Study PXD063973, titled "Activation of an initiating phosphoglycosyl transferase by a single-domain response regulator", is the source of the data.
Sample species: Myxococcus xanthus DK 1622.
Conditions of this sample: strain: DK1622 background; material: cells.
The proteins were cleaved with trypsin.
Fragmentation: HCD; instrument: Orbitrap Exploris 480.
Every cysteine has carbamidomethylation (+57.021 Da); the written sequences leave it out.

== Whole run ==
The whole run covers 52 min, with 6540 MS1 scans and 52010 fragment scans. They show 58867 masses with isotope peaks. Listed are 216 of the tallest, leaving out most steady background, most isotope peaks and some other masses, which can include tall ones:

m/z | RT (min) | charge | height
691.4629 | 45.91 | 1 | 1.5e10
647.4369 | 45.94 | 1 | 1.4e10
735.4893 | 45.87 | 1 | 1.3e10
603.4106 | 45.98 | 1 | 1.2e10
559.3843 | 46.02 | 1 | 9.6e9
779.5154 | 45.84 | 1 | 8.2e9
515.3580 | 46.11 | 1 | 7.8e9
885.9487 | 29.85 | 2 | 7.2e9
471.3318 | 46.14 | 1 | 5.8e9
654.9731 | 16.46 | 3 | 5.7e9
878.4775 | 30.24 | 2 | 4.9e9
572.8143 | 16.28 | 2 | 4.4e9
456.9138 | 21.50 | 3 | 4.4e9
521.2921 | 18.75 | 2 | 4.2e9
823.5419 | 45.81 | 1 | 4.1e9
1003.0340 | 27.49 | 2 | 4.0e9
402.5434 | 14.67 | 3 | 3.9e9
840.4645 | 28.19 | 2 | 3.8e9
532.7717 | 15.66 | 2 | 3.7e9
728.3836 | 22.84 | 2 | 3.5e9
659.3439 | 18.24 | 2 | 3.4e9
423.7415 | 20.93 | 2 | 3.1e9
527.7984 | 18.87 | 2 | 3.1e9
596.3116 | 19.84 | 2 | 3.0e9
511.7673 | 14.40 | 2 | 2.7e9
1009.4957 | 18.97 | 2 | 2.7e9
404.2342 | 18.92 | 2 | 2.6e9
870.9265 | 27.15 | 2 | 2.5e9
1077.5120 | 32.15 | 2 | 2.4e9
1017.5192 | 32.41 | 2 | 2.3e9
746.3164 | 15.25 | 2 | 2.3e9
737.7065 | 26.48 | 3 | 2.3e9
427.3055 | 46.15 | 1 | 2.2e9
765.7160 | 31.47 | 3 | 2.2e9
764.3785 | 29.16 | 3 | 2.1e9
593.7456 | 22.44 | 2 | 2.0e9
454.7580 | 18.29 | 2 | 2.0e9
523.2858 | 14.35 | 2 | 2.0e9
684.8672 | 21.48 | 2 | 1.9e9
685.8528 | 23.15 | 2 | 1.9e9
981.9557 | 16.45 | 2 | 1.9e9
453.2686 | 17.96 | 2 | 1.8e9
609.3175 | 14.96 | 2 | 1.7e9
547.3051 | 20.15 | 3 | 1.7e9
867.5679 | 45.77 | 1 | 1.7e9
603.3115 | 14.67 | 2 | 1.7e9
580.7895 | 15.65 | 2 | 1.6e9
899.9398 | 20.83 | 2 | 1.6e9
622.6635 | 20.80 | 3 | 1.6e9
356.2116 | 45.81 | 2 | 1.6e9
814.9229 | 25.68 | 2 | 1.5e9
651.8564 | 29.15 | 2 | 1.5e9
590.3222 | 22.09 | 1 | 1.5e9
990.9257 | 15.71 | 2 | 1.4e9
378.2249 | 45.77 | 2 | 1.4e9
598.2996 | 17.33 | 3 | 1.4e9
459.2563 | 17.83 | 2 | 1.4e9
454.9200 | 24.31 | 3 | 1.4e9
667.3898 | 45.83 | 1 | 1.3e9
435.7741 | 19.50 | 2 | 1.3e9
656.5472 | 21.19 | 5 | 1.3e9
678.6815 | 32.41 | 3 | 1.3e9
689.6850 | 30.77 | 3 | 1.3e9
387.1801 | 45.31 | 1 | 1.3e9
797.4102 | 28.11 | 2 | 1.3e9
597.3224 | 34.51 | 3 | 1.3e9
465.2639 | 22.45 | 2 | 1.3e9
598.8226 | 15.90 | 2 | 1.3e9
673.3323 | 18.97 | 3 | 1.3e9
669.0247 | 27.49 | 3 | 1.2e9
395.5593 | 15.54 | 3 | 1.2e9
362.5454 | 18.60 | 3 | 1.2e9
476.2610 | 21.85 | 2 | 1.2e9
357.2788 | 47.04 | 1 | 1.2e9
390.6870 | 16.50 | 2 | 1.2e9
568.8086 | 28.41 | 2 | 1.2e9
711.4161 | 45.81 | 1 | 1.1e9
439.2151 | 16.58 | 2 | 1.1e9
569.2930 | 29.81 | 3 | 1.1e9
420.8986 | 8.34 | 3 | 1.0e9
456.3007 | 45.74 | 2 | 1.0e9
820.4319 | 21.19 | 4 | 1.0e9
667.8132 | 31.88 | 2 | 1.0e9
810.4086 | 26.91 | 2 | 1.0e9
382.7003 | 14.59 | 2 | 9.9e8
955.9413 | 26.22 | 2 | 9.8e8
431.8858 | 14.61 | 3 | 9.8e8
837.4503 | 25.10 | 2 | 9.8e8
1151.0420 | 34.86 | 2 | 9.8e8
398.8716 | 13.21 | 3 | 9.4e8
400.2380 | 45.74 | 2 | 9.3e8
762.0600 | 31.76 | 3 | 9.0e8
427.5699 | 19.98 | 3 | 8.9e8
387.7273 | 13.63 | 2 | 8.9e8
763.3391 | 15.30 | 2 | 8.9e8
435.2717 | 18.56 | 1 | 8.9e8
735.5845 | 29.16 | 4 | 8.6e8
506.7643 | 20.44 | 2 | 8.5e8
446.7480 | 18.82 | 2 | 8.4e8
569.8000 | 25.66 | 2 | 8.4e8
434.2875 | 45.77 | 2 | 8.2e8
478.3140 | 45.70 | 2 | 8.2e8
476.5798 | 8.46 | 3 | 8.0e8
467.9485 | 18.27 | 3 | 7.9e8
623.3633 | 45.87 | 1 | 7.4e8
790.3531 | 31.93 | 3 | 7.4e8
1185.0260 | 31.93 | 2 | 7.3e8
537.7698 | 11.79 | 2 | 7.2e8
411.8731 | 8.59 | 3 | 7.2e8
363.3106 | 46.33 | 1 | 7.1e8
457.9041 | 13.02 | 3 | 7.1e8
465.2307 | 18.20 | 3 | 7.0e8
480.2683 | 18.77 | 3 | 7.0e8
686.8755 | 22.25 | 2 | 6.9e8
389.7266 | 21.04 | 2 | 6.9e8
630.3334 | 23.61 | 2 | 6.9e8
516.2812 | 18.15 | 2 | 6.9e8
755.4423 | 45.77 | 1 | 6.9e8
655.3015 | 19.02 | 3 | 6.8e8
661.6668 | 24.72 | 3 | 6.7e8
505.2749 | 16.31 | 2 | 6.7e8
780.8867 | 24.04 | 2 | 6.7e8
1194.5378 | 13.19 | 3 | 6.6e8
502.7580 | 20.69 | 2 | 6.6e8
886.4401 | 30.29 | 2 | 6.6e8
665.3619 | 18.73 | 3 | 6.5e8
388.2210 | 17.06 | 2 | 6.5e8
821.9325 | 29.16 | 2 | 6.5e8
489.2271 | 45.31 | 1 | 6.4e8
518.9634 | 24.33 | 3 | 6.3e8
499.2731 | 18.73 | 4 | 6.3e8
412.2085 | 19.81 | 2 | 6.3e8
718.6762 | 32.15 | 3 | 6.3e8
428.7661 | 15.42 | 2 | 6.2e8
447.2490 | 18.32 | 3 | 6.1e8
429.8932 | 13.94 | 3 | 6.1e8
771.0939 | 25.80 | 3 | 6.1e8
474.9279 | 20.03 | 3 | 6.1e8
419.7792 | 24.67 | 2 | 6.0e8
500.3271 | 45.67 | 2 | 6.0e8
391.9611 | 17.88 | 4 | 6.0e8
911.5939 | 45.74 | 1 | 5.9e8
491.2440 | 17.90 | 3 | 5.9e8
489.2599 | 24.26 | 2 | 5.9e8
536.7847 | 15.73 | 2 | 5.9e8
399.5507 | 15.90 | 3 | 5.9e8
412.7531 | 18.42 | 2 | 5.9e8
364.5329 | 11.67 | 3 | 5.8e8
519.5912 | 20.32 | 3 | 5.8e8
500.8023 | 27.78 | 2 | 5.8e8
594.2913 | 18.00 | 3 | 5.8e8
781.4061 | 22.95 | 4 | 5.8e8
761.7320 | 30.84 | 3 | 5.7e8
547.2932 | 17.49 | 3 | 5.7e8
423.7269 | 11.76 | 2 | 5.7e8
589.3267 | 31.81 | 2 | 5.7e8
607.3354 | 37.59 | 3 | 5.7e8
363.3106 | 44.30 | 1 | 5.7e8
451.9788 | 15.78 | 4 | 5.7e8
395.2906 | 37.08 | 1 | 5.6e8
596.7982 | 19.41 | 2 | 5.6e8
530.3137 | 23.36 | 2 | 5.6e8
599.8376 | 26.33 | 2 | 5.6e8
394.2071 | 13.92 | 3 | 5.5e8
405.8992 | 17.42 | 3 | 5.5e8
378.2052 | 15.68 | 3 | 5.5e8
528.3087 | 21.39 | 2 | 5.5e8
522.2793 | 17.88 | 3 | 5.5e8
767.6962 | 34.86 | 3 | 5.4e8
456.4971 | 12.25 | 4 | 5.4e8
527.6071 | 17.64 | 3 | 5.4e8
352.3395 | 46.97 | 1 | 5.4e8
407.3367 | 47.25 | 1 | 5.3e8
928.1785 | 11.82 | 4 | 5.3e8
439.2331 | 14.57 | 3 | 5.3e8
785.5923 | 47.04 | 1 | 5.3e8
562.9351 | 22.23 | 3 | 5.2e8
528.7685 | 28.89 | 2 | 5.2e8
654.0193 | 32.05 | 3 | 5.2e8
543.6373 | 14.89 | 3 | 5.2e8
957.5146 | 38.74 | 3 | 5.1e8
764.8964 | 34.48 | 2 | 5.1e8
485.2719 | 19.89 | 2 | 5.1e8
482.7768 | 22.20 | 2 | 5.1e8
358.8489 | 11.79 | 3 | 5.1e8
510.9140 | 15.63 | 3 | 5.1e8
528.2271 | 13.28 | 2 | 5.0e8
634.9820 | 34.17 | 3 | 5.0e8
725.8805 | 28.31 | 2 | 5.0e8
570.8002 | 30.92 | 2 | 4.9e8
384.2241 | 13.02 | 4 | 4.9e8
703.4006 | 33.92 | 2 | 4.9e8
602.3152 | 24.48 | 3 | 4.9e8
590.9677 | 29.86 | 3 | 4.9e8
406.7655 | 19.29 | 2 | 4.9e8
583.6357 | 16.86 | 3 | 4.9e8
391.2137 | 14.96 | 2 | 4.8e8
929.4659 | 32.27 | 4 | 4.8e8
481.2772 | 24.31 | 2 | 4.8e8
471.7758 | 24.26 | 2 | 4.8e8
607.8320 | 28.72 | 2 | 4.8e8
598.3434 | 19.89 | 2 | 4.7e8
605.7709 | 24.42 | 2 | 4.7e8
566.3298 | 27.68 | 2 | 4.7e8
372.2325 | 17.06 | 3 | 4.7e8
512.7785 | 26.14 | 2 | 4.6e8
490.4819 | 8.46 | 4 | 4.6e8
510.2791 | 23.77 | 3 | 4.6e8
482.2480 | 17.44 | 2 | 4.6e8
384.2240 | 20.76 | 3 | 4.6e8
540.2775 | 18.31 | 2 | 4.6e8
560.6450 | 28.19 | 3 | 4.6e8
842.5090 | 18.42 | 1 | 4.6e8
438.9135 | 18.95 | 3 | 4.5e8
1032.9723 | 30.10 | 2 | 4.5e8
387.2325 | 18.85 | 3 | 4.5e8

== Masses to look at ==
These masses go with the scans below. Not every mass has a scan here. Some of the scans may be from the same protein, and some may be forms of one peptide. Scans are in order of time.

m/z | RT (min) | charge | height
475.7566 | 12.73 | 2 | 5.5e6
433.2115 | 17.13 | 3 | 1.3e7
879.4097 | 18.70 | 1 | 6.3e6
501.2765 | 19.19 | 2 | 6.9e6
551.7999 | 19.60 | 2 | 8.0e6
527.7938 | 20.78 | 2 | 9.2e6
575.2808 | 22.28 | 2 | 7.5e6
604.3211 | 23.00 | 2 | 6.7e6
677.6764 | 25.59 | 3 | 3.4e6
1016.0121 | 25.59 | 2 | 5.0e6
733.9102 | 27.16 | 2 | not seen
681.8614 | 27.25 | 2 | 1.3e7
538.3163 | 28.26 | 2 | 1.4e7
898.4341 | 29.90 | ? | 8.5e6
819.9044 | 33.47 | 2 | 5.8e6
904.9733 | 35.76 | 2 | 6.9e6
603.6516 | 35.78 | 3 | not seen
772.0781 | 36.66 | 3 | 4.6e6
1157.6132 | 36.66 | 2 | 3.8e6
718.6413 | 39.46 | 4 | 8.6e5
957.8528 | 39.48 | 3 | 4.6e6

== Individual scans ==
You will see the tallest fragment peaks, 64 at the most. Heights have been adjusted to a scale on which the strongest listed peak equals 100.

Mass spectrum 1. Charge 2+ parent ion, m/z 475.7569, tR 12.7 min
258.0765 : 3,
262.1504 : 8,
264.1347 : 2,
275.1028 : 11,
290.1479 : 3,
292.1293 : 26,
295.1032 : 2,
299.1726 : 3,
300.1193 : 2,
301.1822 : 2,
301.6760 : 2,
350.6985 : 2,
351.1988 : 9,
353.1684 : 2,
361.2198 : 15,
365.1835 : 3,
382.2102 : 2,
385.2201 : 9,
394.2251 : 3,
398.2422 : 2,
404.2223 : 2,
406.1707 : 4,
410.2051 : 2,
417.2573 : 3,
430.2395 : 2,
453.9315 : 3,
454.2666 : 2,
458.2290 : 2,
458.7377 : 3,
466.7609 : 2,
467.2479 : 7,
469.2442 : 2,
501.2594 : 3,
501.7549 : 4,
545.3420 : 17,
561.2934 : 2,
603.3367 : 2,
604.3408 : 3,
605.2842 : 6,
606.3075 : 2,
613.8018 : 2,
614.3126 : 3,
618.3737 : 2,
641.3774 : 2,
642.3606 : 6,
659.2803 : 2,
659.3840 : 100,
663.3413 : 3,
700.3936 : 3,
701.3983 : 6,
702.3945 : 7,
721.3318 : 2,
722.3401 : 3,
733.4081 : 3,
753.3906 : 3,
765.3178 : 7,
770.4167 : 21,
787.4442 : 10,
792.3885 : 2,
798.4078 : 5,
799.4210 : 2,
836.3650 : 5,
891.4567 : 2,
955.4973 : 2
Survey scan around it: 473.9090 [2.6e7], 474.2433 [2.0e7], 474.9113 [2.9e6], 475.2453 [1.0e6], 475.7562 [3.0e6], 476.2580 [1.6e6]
Leading candidate: YQNAIVSR
Probability: 0.99
Protein: protein-secreting ATPase (gspE, Q1D9E1)
Explained peaks:
- y6+, 659.3840
- b2+, 292.1293
- y7-NH3+, 770.4167
- y5+, 545.3420
- y3+, 361.2198
- b2-NH3+, 275.1028
- y7+, 787.4442
- y7-H2O++, 385.2201
- y2+, 262.1504
- p-NH3++, 467.2479
- y6-NH3+, 642.3606
- b3+, 406.1707
- int. NAI, 299.1726
- y7++, 394.2251
- y6-H2O+, 641.3774
- int. NAIV, 398.2422
- a2+, 264.1347

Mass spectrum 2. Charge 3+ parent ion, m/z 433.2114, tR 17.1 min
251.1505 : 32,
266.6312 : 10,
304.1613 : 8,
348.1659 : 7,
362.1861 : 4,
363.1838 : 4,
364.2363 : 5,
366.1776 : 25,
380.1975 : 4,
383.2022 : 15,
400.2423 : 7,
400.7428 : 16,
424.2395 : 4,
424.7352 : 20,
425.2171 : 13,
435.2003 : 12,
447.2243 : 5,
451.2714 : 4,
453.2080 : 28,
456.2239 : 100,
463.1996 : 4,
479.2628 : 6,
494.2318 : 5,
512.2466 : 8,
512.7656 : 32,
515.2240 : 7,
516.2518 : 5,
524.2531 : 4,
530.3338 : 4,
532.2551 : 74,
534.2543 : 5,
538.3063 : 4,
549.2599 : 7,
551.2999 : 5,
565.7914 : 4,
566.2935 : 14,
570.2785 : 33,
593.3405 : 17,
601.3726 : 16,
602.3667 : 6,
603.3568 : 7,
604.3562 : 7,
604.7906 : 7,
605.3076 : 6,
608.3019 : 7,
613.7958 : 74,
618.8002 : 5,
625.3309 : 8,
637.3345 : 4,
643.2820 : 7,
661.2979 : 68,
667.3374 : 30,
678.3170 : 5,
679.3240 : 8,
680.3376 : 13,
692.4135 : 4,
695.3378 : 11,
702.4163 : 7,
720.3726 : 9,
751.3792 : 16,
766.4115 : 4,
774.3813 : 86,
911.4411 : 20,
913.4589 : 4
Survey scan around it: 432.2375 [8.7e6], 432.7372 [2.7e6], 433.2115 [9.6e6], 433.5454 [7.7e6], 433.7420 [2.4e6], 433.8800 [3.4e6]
Leading candidate: ASDIHIEPMER
Probability: 0.99
Protein: protein-secreting ATPase (gspE, Q1D9E1)
Explained peaks:
- y7++, 456.2239
- y6+, 774.3813
- y4+, 532.2551
- y10++, 613.7958
- y5+, 661.2979
- y9++, 570.2785
- int. IH, 251.1505
- y8++, 512.7656
- int. SDIH, 453.2080
- int. DIH, 366.1776
- y7+, 911.4411
- y3+, 435.2003
- y4++, 266.6312
- y2+, 304.1613
- y10-H2O++, 604.7906
- y5-H2O+, 643.2820
- y4-NH3+, 515.2240
- int. DIHI, 479.2628
- int. IHI, 364.2363
- b6+, 637.3345

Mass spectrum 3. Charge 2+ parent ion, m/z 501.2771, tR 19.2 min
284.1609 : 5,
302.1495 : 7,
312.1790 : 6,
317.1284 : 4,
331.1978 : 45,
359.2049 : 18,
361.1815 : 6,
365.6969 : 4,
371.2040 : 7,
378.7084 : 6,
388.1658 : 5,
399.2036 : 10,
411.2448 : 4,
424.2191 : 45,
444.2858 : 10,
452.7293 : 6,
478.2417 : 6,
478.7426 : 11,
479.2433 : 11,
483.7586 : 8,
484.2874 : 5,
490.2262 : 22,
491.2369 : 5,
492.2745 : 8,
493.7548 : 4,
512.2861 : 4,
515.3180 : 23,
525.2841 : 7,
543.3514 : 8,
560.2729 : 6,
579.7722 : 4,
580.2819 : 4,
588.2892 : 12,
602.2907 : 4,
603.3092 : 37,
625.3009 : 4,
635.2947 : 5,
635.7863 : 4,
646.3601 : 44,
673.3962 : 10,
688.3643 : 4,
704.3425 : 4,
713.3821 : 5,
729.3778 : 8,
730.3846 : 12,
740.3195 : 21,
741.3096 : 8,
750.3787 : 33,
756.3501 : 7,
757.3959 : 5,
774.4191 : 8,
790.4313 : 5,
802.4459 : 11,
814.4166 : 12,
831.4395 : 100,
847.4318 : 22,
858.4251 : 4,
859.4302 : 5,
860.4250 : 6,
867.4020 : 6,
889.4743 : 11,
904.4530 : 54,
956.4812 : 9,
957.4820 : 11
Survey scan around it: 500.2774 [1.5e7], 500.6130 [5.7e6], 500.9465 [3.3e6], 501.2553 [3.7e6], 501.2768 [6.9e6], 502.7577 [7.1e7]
Leading candidate: GIGQMAISPK
Probability: 0.99
Protein: protein-secreting ATPase (gspE, Q1D9E1)
Explained peaks:
- y8+, 831.4395
- y3+, 331.1978
- y6+, 646.3601
- y5+, 515.3180
- y8-NH3+, 814.4166
- y4+, 444.2858
- y7+, 774.4191
- p-H2O++, 492.2745
- y7-H2O++, 378.7084
- y7-NH3+, 757.3959
- int. GQMA, 388.1658
- int. GQM, 317.1284
Looks chimeric with: PGPFIEDAR/2 at m/z 501.25, with y3+ 361.1815, b4+ 399.2036, y4+ 490.2262, b5+ 512.2861, y5+ 603.3092, y6+ 750.3787, y7+ 847.4318, y8+ 904.4530

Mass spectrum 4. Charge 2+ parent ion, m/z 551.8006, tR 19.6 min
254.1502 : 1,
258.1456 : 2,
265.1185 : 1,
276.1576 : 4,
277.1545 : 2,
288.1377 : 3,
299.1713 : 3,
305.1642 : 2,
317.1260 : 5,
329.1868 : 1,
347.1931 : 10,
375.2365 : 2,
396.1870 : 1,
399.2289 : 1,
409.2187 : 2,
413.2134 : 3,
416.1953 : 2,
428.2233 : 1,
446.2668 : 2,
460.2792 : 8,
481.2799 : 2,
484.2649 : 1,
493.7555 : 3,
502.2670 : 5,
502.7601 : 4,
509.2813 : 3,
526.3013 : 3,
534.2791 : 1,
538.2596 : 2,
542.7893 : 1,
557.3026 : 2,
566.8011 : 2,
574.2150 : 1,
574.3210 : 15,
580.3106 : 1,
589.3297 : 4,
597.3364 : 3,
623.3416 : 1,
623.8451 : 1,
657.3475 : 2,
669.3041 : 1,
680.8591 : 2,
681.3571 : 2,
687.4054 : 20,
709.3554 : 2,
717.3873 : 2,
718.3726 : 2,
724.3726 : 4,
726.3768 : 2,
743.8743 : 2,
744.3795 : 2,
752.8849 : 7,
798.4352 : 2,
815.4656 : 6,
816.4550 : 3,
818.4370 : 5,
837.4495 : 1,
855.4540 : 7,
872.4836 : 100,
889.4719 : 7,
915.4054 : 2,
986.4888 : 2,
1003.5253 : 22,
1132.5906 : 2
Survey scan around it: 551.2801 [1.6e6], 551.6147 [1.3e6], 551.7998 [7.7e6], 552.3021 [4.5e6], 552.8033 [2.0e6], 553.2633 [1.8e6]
Leading candidate: VMGQLNIAEK
Probability: 0.99
Protein: protein-secreting ATPase (gspE, Q1D9E1)
Explained peaks:
- y8+, 872.4836
- y9+, 1003.5253
- y6+, 687.4054
- y5+, 574.3210
- y3+, 347.1931
- y4+, 460.2792
- y8-NH3+, 855.4540
- y7+, 815.4656
- y9++, 502.2670
- int. MGQ, 317.1260
- y2+, 276.1576
- int. GQLN, 413.2134
- b3+, 288.1377
- y9-NH3++, 493.7555
- int. GQL, 299.1713
- y7-NH3+, 798.4352
- y2-H2O+, 258.1456
- b4+, 416.1953
- y7-H2O++, 399.2289
- y3-H2O+, 329.1868

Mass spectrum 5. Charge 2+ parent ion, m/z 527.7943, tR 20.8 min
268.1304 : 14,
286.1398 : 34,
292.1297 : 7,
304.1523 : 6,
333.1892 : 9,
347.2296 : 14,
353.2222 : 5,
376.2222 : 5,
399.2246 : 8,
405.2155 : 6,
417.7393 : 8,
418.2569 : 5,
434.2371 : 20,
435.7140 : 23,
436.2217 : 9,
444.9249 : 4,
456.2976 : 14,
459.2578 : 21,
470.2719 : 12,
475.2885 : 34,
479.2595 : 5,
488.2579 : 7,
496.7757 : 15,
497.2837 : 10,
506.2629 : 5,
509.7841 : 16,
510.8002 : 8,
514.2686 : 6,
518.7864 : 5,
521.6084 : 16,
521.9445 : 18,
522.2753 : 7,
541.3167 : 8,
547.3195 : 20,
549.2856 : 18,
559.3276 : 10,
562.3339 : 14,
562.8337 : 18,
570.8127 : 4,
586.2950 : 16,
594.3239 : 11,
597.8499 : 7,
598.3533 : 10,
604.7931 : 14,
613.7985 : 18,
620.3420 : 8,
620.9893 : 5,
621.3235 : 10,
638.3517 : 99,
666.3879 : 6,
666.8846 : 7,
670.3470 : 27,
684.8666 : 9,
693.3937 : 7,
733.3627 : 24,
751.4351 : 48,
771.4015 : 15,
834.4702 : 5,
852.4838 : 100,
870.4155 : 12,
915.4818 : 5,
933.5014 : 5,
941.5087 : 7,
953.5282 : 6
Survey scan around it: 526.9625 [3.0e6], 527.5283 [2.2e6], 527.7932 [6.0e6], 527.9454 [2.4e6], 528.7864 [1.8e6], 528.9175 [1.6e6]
Leading candidate: TTTLYGALSK
Probability: 0.95
Protein: protein-secreting ATPase (gspE, Q1D9E1)
Explained peaks:
- y8+, 852.4838
- y6+, 638.3517
- y7+, 751.4351
- y5+, 475.2885
- b3-H2O+, 286.1398
- y3+, 347.2296
- y6-NH3+, 621.3235
- y6-H2O+, 620.3420
- y8-H2O++, 417.7393
- b4-H2O+, 399.2246
- int. YGA, 292.1297
- int. LYGA, 405.2155
- y9+, 953.5282
- b3+, 304.1523
- p-H2O++, 518.7864
- y8-H2O+, 834.4702
- y7++, 376.2222

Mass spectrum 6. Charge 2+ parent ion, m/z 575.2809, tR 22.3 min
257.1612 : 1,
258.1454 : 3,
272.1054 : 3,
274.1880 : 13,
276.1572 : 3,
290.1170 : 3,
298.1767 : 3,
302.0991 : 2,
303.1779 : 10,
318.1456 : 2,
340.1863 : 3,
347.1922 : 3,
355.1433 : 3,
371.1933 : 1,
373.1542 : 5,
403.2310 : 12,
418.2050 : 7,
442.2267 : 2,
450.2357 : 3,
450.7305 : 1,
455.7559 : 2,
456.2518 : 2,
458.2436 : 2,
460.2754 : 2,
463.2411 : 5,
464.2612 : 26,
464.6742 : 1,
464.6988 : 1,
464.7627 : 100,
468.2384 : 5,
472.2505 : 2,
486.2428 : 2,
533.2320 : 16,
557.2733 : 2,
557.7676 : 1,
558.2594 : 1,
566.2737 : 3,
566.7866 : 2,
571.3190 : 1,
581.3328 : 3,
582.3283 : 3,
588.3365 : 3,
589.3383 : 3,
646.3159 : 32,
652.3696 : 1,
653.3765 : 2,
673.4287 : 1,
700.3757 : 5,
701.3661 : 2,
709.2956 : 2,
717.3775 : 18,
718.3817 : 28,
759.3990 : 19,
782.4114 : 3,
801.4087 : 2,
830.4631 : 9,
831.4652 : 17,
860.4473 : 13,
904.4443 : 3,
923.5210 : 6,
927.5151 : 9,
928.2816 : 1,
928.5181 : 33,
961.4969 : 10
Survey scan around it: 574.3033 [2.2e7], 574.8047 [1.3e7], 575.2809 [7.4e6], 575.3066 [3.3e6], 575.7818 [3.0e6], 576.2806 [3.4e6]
Leading candidate: GMTTLLDDGAR
Probability: 0.99
Protein: protein-secreting ATPase (gspE, Q1D9E1)
Explained peaks:
- y6+, 646.3159
- y7+, 759.3990
- y5+, 533.2320
- y8+, 860.4473
- y9+, 961.4969
- y3+, 303.1779
- y4+, 418.2050
- b4-H2O+, 373.1542
- p-H2O++, 566.2737
- b3-H2O+, 272.1054
- b3+, 290.1170
- b5-H2O+, 486.2428
- y9-H2O++, 472.2505
Looks chimeric with: GYPIEQLAEK/2 at m/z 574.30, with y2+ 276.1572, b3+ 318.1456, y3+ 347.1922, y4+ 460.2754, y5+ 588.3365, y6+ 717.3775, y7+ 830.4631, y8+ 927.5151

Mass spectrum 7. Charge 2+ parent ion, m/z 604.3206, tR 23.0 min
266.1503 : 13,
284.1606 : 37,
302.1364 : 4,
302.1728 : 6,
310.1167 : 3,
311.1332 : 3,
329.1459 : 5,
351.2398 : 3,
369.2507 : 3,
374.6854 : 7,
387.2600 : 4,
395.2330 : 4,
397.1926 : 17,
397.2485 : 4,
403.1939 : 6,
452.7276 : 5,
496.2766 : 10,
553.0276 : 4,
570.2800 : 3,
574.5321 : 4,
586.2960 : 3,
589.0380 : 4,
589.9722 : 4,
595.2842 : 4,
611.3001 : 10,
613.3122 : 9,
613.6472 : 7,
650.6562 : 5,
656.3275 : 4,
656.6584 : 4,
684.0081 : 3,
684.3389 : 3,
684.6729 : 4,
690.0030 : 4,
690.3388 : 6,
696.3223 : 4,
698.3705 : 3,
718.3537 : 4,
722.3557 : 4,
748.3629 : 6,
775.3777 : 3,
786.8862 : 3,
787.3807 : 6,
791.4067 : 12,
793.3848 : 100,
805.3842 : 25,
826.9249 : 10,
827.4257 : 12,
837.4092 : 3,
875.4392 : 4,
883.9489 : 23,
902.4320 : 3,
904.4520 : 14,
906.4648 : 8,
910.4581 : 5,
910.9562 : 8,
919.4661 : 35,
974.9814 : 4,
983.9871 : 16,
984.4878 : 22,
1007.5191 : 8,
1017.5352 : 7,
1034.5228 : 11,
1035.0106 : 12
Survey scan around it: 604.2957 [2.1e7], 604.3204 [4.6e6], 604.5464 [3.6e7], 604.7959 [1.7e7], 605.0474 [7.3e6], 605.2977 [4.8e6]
Leading candidate: LSTIPTSFGER
Probability: 0.99
Protein: protein-secreting ATPase (gspE, Q1D9E1)
Explained peaks:
- y7+, 793.3848
- b3-H2O+, 284.1606
- y7++, 397.1926
- y9+, 1007.5191
- y8+, 906.4648
- b3+, 302.1728
- y6+, 696.3223
- b4-H2O+, 397.2485
- y5+, 595.2842
- y7-H2O+, 775.3777

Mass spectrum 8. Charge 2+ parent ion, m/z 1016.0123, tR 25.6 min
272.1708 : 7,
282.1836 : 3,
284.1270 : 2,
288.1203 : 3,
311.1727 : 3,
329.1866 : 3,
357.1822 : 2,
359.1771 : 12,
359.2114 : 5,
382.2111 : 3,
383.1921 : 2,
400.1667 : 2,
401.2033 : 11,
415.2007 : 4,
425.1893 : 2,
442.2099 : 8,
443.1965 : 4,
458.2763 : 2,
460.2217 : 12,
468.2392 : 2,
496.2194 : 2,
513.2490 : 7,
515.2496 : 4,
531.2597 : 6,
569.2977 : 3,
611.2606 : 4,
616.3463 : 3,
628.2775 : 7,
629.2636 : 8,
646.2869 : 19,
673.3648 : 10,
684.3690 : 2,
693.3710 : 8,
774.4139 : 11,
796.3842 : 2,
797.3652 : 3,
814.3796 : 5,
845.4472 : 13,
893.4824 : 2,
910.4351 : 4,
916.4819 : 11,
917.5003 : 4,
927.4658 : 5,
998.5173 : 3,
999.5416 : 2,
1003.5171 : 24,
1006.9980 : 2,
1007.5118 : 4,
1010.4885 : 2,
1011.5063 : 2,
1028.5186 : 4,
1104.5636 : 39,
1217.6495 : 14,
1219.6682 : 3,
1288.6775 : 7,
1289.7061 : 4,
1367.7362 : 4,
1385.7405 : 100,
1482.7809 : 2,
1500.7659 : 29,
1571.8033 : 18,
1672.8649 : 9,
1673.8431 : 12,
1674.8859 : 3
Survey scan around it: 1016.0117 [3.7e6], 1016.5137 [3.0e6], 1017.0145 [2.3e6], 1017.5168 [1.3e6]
Leading candidate: MNLTADPALTSAATGGTVSPR
Probability: 0.99
Protein: protein-secreting ATPase (gspE, Q1D9E1)
Explained peaks:
- y15+, 1385.7405
- y12+, 1104.5636
- y16+, 1500.7659
- y11+, 1003.5171
- b6+, 646.2869
- y17+, 1571.8033
- y13+, 1217.6495
- y9+, 845.4472
- b3+, 359.1771
- b4+, 460.2217
- y8+, 774.4139
- int. LTAD, 401.2033
- y10+, 916.4819
- y7+, 673.3648
- y18+, 1672.8649
- b6-NH3+, 629.2636
- y15++, 693.3710
- b4-H2O+, 442.2099
- b6-H2O+, 628.2775
- b5-H2O+, 513.2490
- y14+, 1288.6775
- y2+, 272.1708
- b5+, 531.2597
- b9+, 927.4658
- b8+, 814.3796
- y15-H2O+, 1367.7362
- b9-NH3+, 910.4351
- b4-NH3+, 443.1965
- b10+, 1028.5186
- p-NH3++, 1007.5118
- y6+, 616.3463
- int. TAD, 288.1203
- b8-NH3+, 797.3652
- int. PAL, 282.1836
- y4+, 458.2763
- b10-H2O+, 1010.4885
- int. ADP, 284.1270
- y19++, 893.4824
- y16-H2O+, 1482.7809
- y15-H2O++, 684.3690
- p-H2O++, 1006.9980

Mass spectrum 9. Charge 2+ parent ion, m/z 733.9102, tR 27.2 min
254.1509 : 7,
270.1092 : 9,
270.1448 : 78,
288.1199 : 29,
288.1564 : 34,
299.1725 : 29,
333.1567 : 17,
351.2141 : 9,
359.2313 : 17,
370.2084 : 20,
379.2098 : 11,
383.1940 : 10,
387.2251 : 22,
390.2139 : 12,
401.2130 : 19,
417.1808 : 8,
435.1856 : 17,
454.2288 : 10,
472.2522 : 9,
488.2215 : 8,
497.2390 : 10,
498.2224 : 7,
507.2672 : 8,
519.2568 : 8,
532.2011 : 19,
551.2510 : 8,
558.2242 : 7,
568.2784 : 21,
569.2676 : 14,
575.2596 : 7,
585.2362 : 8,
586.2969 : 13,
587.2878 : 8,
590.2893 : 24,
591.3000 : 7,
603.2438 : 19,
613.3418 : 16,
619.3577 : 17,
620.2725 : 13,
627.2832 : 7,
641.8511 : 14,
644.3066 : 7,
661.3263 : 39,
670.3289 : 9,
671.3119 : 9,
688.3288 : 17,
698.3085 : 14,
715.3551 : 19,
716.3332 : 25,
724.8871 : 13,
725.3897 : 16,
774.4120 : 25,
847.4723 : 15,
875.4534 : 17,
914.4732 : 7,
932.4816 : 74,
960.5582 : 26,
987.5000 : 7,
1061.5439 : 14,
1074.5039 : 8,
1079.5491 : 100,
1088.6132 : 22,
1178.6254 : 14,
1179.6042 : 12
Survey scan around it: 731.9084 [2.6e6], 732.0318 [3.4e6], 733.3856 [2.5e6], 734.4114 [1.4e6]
Leading candidate: ALGHQLDLPYLAR
Probability: 0.90
Protein: protein-secreting ATPase (gspE, Q1D9E1)
Explained peaks:
- y8+, 960.5582
- y9+, 1088.6132
- y5+, 619.3577
- y10++, 613.3418
- p-NH3++, 725.3897
- y7+, 847.4723
- y11++, 641.8511
- b4+, 379.2098
- a4+, 351.2141
- b5+, 507.2672

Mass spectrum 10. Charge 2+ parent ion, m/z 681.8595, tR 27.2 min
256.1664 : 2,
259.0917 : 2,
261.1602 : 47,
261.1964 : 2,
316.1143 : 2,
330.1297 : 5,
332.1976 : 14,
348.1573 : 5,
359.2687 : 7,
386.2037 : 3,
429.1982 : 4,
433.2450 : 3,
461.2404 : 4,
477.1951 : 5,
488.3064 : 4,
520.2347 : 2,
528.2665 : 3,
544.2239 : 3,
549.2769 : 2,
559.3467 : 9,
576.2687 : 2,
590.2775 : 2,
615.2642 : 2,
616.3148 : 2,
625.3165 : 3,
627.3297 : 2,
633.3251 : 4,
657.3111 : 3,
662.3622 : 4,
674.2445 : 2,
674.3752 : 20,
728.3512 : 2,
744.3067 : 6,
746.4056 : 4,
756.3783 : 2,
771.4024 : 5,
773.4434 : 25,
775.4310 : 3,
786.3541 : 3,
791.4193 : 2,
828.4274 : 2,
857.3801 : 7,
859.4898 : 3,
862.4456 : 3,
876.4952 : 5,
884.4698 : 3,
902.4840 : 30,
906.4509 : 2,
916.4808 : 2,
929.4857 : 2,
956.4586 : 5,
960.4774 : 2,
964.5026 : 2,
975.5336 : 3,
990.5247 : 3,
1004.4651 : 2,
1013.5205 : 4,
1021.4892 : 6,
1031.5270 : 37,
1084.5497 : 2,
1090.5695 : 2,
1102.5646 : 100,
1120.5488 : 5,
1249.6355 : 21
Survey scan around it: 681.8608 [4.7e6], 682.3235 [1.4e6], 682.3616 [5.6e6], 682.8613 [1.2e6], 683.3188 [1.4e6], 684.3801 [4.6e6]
Leading candidate: IFAEEVDAELVK
Probability: 0.99
Protein: protein-secreting ATPase (gspE, Q1D9E1)
Explained peaks:
- y10+, 1102.5646
- b2+, 261.1602
- y9+, 1031.5270
- y8+, 902.4840
- y7+, 773.4434
- y11+, 1249.6355
- y6+, 674.3752
- b3+, 332.1976
- y5+, 559.3467
- y3+, 359.2687
- int. AEE, 330.1297
- int. FAE, 348.1573
- int. AEEV, 429.1982
- b4+, 461.2404
- y9-H2O+, 1013.5205
- y4+, 488.3064
- y8-H2O+, 884.4698
- y11++, 625.3165
- a4+, 433.2450
- b5+, 590.2775
- y10-H2O+, 1084.5497
- b9+, 1004.4651
- int. EE, 259.0917
- int. DAE, 316.1143
- y11-H2O++, 616.3148

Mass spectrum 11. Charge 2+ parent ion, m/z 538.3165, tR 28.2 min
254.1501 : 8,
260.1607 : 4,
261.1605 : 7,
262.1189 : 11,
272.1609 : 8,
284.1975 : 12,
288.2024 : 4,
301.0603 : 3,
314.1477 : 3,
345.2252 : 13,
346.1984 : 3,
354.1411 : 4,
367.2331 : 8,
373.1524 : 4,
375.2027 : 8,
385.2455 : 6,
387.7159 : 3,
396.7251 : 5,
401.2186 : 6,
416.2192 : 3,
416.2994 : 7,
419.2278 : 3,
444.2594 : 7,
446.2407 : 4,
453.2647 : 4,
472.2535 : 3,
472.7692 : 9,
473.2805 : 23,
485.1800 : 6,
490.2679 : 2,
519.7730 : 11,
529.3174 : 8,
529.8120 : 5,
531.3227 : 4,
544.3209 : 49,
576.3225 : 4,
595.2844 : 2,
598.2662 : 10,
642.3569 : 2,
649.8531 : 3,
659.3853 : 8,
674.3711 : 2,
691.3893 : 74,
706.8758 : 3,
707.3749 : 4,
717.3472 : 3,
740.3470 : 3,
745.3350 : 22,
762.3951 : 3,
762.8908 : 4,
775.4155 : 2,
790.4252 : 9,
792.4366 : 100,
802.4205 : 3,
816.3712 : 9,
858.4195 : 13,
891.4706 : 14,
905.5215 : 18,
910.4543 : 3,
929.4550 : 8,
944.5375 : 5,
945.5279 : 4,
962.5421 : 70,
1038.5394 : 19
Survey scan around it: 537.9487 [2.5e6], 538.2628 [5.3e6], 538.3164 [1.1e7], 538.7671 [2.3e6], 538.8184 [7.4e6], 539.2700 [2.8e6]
Leading candidate: IGLTFAQGLR
Probability: 0.99
Protein: protein-secreting ATPase (gspE, Q1D9E1)
Explained peaks:
- y7+, 792.4366
- y6+, 691.3893
- y9+, 962.5421
- y5+, 544.3209
- y4+, 473.2805
- y8+, 905.5215
- y3+, 345.2252
- b3+, 284.1975
- y9-H2O++, 472.7692
- p-H2O++, 529.3174
- int. GLT, 272.1609
- b4-H2O+, 367.2331
- int. GLT-H2O, 254.1501
- y8-H2O++, 444.2594
- b4+, 385.2455
- y9-H2O+, 944.5375
- y7++, 396.7251
- y2+, 288.2024
- y8++, 453.2647
- int. GLTF, 419.2278
- y6++, 346.1984
- y7-H2O++, 387.7159
- y7-NH3+, 775.4155
Looks chimeric with: AQNFIFTMQDLRK/3 at m/z 537.95, with b3+ 314.1477, y3+ 416.2994, y4+ 531.3227, y5+ 659.3853, y6+ 790.4252, y7+ 891.4706, y8+ 1038.5394

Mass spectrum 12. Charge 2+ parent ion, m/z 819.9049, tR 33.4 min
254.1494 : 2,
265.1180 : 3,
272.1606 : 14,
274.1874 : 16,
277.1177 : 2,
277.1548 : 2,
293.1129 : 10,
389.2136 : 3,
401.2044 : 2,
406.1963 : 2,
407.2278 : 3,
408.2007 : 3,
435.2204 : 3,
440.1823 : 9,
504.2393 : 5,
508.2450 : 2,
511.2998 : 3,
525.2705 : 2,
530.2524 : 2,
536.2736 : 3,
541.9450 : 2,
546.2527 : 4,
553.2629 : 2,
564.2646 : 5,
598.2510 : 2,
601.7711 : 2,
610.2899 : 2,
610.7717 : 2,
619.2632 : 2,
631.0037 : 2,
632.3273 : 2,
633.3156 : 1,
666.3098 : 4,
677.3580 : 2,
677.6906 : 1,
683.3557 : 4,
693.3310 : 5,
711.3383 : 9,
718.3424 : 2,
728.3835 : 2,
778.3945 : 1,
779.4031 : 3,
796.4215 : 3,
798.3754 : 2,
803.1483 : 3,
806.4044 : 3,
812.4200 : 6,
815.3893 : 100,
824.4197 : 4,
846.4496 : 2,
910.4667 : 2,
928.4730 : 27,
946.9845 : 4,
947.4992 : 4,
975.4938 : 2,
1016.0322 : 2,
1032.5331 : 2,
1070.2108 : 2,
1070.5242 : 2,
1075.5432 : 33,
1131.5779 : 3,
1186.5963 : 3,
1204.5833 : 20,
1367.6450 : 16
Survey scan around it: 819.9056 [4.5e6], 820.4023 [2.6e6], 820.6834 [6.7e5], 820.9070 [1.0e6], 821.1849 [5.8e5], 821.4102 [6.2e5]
Leading candidate: TGIYEFLPVDDDVR
Probability: 0.99
Protein: protein-secreting ATPase (gspE, Q1D9E1)
Explained peaks:
- y7+, 815.3893
- y9+, 1075.5432
- y8+, 928.4730
- y10+, 1204.5833
- y2+, 274.1874
- y11+, 1367.6450
- b3+, 272.1606
- int. YE, 293.1129
- b6+, 711.3383
- int. YEF, 440.1823
- b5+, 564.2646
- b6-H2O+, 693.3310
- y4+, 504.2393
- b5-H2O+, 546.2527
- b7+, 824.4197
- a5+, 536.2736
- y7++, 408.2007
- a7+, 796.4215
- b7-H2O+, 806.4044
- b4+, 435.2204
- int. YE-CO, 265.1180
- a4+, 407.2278
- y3+, 389.2136
- int. IYEF, 553.2629
- y5+, 619.2632
- y6+, 718.3424
- int. EF, 277.1177
- int. IY, 277.1548
- y8-H2O+, 910.4667
- int. IYE, 406.1963
- b3-H2O+, 254.1494

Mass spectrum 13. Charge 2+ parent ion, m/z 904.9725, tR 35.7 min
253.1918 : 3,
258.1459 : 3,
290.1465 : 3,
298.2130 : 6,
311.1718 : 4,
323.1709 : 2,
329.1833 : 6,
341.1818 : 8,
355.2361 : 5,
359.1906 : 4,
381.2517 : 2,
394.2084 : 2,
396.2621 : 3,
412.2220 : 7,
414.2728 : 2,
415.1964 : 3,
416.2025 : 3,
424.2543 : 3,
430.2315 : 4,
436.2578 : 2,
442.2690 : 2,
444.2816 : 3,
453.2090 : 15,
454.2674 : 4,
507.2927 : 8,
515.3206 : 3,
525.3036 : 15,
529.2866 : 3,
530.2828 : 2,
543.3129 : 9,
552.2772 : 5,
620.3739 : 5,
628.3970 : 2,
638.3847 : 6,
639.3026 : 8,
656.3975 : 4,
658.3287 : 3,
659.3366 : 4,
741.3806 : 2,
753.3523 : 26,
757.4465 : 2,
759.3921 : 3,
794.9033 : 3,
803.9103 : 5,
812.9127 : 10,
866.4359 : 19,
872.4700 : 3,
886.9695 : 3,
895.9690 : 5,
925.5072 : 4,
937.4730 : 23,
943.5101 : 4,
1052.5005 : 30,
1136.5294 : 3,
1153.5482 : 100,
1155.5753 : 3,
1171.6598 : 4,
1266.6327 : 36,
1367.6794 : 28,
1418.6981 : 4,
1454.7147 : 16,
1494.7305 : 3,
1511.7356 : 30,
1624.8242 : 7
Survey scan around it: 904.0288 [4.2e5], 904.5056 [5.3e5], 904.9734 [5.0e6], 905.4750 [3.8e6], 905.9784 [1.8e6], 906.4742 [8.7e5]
Leading candidate: IALGSTITDAINSVYDR
Probability: 0.99
Protein: protein-secreting ATPase (gspE, Q1D9E1)
Explained peaks:
- y10+, 1153.5482
- y11+, 1266.6327
- y14+, 1511.7356
- y9+, 1052.5005
- y12+, 1367.6794
- y6+, 753.3523
- y8+, 937.4730
- y7+, 866.4359
- y13+, 1454.7147
- y3+, 453.2090
- b6-H2O+, 525.3036
- y15++, 812.9127
- b6+, 543.3129
- y15+, 1624.8242
- b3+, 298.2130
- int. ALGS, 329.1833
- b7-H2O+, 638.3847
- p-H2O++, 895.9690
- y15-H2O++, 803.9103
- b4+, 355.2361
- y4+, 552.2772
- int. LGST, 359.1906
- b7+, 656.3975
- b10-H2O+, 925.5072
- b10+, 943.5101
- b5-H2O+, 424.2543
- y10-NH3+, 1136.5294
- a6+, 515.3206
- int. LGS, 258.1459
- b9+, 872.4700
- y2+, 290.1465
- b8+, 757.4465
- b5+, 442.2690
- a5+, 414.2728

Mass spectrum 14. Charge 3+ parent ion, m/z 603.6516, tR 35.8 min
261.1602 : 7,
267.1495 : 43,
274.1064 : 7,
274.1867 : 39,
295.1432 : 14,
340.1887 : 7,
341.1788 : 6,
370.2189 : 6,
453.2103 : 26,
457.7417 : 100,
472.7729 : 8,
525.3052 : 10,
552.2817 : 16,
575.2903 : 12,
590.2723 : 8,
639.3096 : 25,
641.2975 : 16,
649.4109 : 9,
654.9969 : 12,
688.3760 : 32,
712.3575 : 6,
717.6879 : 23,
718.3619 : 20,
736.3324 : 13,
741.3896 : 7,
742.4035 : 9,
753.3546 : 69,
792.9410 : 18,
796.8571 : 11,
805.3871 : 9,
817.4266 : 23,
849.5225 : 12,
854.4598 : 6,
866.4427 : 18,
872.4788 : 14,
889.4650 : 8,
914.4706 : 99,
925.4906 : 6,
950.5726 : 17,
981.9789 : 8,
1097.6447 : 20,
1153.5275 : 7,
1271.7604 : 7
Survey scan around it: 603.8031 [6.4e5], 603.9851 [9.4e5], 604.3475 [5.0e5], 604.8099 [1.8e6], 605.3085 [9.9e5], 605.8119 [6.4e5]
The same neutral mass as scan 13, at another charge and at about the same time. Recurring here: that scan's b9+, y3+, y4+, y6+, y7+ and y10+.
Leading candidate: IALGSTITDAINSVYDR
Probability: 0.90
Protein: protein-secreting ATPase (gspE, Q1D9E1)
Explained peaks:
- y6+, 753.3546
- y3+, 453.2103
- y5+, 639.3096
- y7+, 866.4427
- y4+, 552.2817
- b9+, 872.4788
- y6-NH3+, 736.3324
- b6-H2O+, 525.3052
- y10+, 1153.5275
- b10-H2O+, 925.4906
- b9-H2O+, 854.4598

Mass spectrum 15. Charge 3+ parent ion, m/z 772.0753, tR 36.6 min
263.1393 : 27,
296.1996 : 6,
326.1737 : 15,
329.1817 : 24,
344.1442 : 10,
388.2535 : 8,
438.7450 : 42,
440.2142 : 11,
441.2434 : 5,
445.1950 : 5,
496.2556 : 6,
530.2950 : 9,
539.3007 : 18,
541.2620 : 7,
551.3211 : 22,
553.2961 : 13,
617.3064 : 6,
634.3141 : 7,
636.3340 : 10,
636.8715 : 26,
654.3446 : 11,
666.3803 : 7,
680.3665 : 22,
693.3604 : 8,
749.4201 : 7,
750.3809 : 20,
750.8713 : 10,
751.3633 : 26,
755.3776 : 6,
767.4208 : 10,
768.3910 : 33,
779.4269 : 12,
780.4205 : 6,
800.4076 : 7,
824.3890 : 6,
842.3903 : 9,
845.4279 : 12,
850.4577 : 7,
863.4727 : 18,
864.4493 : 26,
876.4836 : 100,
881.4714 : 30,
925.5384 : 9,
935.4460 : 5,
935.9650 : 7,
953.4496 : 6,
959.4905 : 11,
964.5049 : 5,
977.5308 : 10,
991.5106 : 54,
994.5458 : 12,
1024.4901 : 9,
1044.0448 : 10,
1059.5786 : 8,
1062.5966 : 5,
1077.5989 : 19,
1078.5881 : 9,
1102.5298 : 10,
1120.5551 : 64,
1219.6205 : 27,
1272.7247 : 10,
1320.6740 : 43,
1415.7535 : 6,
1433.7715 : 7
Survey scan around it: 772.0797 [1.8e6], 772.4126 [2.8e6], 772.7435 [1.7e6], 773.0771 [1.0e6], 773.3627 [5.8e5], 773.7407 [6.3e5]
Leading candidate: INTPDLNILTVEDPVEYQLK
Probability: 0.99
Protein: protein-secreting ATPase (gspE, Q1D9E1)
Explained peaks:
- y7+, 876.4836
- y9+, 1120.5551
- y8+, 991.5106
- y11+, 1320.6740
- y7++, 438.7450
- b7+, 768.3910
- b8+, 881.4714
- y10+, 1219.6205
- b8-NH3+, 864.4493
- b7-NH3+, 751.3633
- b3+, 329.1817
- y4+, 551.3211
- y5+, 680.3665
- b7-H2O+, 750.3809
- b10-H2O+, 1077.5989
- b8-H2O+, 863.4727
- int. PDL, 326.1737
- int. PDLNI, 553.2961
- y6+, 779.4269
- b9+, 994.5458
- int. PDLN, 440.2142
- b6+, 654.3446
- y9-H2O+, 1102.5298
- int. VED, 344.1442
- y18++, 1044.0448
- b9-NH3+, 977.5308
- b6-H2O+, 636.3340
- b10-NH3+, 1078.5881
- y3+, 388.2535
- b5+, 541.2620
- y12+, 1433.7715
- int. PDLNIL, 666.3803
- y8++, 496.2556
- y12-H2O+, 1415.7535
- int. TVED, 445.1950

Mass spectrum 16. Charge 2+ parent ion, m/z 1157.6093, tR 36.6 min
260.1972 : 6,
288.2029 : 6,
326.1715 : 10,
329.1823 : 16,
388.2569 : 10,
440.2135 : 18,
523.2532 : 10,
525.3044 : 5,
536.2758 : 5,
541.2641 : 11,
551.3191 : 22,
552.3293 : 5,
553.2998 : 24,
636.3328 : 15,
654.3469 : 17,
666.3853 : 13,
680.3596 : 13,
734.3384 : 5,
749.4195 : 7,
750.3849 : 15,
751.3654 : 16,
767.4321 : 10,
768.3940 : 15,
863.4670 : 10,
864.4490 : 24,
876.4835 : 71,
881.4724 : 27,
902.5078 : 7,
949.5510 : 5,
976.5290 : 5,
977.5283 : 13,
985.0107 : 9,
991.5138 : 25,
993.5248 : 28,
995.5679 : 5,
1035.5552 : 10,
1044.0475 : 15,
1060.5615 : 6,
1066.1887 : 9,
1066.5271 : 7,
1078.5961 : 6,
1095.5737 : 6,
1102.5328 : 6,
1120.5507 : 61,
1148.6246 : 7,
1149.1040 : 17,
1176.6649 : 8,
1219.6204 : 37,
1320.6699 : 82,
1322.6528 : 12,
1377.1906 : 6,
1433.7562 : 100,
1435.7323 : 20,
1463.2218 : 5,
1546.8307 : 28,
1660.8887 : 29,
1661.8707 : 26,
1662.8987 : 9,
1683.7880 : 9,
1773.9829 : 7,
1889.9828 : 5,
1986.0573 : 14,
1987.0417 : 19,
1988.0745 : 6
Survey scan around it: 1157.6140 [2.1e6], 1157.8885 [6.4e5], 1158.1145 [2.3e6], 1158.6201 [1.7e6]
Same neutral mass as scan 15, in a different charge state and at about the same time. The peaks in common include that scan's y5+, y7+, y8+, y9+, y10+, y11+, y12+ and y18++.
Leading candidate: INTPDLNILTVEDPVEYQLK
Probability: 0.99
Protein: protein-secreting ATPase (gspE, Q1D9E1)
Explained peaks:
- y12+, 1433.7562
- y11+, 1320.6699
- y7+, 876.4835
- y9+, 1120.5507
- y10+, 1219.6204
- y14+, 1660.8887
- y17++, 993.5248
- y13+, 1546.8307
- b8+, 881.4724
- y8+, 991.5138
- int. PDLNI, 553.2998
- b8-NH3+, 864.4490
- y4+, 551.3191
- int. PDLN, 440.2135
- p-NH3++, 1149.1040
- b6+, 654.3469
- b7-NH3+, 751.3654
- b3+, 329.1823
- b7+, 768.3940
- y18++, 1044.0475
- b6-H2O+, 636.3328
- b7-H2O+, 750.3849
- y17+, 1986.0573
- y5+, 680.3596
- b9-NH3+, 977.5283
- int. PDLNIL, 666.3853
- b5+, 541.2641
- y3+, 388.2569
- b5-H2O+, 523.2532
- int. PDL, 326.1715
- b8-H2O+, 863.4670
- y17-NH3++, 985.0107
- b11-H2O+, 1176.6649
- y15+, 1773.9829
- p-H2O++, 1148.6246
- y2+, 260.1972
- b10-NH3+, 1078.5961
- y9-H2O+, 1102.5328

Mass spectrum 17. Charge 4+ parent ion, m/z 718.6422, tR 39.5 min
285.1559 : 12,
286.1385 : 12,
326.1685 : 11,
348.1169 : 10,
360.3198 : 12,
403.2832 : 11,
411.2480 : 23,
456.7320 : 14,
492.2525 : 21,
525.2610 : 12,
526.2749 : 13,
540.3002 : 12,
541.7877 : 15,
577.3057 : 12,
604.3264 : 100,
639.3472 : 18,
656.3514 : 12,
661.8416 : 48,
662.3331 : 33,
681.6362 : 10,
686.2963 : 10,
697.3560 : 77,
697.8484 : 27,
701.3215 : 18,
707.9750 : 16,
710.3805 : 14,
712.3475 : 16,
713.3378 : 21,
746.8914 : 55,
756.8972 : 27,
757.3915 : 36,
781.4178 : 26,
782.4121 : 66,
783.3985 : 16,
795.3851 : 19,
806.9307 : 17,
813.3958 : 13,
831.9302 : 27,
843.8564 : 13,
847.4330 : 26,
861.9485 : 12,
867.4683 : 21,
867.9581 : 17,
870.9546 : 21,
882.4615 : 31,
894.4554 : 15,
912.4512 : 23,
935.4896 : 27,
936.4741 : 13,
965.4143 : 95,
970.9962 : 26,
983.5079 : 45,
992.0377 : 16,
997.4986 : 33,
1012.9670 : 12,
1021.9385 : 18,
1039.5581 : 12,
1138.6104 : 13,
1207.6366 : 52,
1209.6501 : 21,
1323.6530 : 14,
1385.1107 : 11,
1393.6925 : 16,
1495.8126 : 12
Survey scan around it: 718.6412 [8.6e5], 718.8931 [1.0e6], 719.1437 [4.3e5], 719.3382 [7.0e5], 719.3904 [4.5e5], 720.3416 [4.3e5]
Leading candidate: ILPLSLEGDTVAVAVADPLDTAALDHVR
Probability: 0.99
Protein: protein-secreting ATPase (gspE, Q1D9E1)
Explained peaks:
- y11++, 604.3264
- y13++, 697.3560
- y15++, 782.4121
- y14++, 746.8914
- y11+, 1207.6366
- y12++, 661.8416
- y9+, 997.4986
- y8+, 882.4615
- y16++, 831.9302
- y7+, 781.4178
- y3+, 411.2480
- b12+, 1209.6501
- y17++, 867.4683
- y5+, 639.3472
- y23+++, 783.3985
- y13+, 1393.6925
- y6+, 710.3805
- b11+, 1138.6104
- y4+, 526.2749
- int. PLSLE, 540.3002
- b10+, 1039.5581
- int. VAD, 286.1385
- int. DPL, 326.1685

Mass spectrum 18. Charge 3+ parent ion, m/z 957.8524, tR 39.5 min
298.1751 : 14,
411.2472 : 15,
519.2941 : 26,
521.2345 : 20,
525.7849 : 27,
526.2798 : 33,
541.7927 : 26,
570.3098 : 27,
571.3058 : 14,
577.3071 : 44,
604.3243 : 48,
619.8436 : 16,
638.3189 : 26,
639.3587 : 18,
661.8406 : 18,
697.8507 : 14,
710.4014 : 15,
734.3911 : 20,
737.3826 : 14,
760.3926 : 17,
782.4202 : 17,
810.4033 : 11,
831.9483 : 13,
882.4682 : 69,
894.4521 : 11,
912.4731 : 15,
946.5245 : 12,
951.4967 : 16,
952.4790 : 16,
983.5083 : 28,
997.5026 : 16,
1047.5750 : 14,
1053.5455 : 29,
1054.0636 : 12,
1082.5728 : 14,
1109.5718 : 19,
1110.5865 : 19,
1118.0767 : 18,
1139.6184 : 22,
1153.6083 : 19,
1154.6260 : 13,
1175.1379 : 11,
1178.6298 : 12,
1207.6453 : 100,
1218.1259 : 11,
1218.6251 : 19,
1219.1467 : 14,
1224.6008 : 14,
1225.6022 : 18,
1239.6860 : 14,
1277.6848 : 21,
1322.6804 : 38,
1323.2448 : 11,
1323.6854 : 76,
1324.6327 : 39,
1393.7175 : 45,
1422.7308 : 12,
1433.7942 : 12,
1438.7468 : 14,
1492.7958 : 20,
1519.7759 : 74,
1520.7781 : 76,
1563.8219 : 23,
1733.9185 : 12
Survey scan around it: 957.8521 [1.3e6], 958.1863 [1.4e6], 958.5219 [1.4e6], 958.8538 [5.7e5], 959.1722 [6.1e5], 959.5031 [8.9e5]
Same neutral mass as scan 17, at another charge and at about the same time. The peaks in common include that scan's y8+, y9+, y11+, y11++, y12++, y13+, y15++ and y16++.
Leading candidate: ILPLSLEGDTVAVAVADPLDTAALDHVR
Probability: 0.99
Protein: protein-secreting ATPase (gspE, Q1D9E1)
Explained peaks:
- y11+, 1207.6453
- y8+, 882.4682
- y11++, 604.3243
- y13+, 1393.7175
- y12+, 1322.6804
- y4+, 526.2798
- y21++, 1053.5455
- y15+, 1563.8219
- y14+, 1492.7958
- y10+, 1110.5865
- y24++ isotope, 1218.6251
- y22-NH3++, 1109.5718
- y12++, 661.8406
- y5+, 639.3587
- y22++, 1118.0767
- y15++, 782.4202
- y9+, 997.5026
- y6+, 710.4014
- y3+, 411.2472
- int. PLS, 298.1751
- y16++, 831.9483
- y17+, 1733.9185
- y24++, 1218.1259

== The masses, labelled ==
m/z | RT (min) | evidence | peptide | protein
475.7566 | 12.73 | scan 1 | YQNAIVSR | gspE
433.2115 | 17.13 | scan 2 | ASDIHIEPMER | gspE
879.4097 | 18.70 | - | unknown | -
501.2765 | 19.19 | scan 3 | GIGQMAISPK | gspE
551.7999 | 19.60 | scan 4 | VMGQLNIAEK | gspE
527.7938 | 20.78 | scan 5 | TTTLYGALSK | gspE
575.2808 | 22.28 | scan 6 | GMTTLLDDGAR | gspE
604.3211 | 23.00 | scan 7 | LSTIPTSFGER | gspE
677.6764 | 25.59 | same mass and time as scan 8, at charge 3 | MNLTADPALTSAATGGTVSPR | gspE
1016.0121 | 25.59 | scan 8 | MNLTADPALTSAATGGTVSPR | gspE
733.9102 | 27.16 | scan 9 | ALGHQLDLPYLAR | gspE
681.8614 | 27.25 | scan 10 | IFAEEVDAELVK | gspE
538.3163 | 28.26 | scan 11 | IGLTFAQGLR | gspE
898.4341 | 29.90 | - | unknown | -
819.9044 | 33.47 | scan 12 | TGIYEFLPVDDDVR | gspE
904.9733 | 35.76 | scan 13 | IALGSTITDAINSVYDR | gspE
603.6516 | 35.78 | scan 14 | IALGSTITDAINSVYDR | gspE
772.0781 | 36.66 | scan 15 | INTPDLNILTVEDPVEYQLK | gspE
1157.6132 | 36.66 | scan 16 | INTPDLNILTVEDPVEYQLK | gspE
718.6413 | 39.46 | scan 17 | ILPLSLEGDTVAVAVADPLDTAALDHVR | gspE
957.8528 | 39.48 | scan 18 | ILPLSLEGDTVAVAVADPLDTAALDHVR | gspE

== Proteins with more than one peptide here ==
- Scans 1, 2, 3, 4, 5, 6, 7, 8, 9, 10, 11, 12, 13, 14, 15, 16, 17 and 18: 15 peptides of protein-secreting ATPase (gspE, Q1D9E1). These scans cover residues 1-21, 88-112, 124-151, 162-178, 233-243, 265-272, 275-284, 305-315, 365-414, 542-555 and 575-585 of its 605 residues.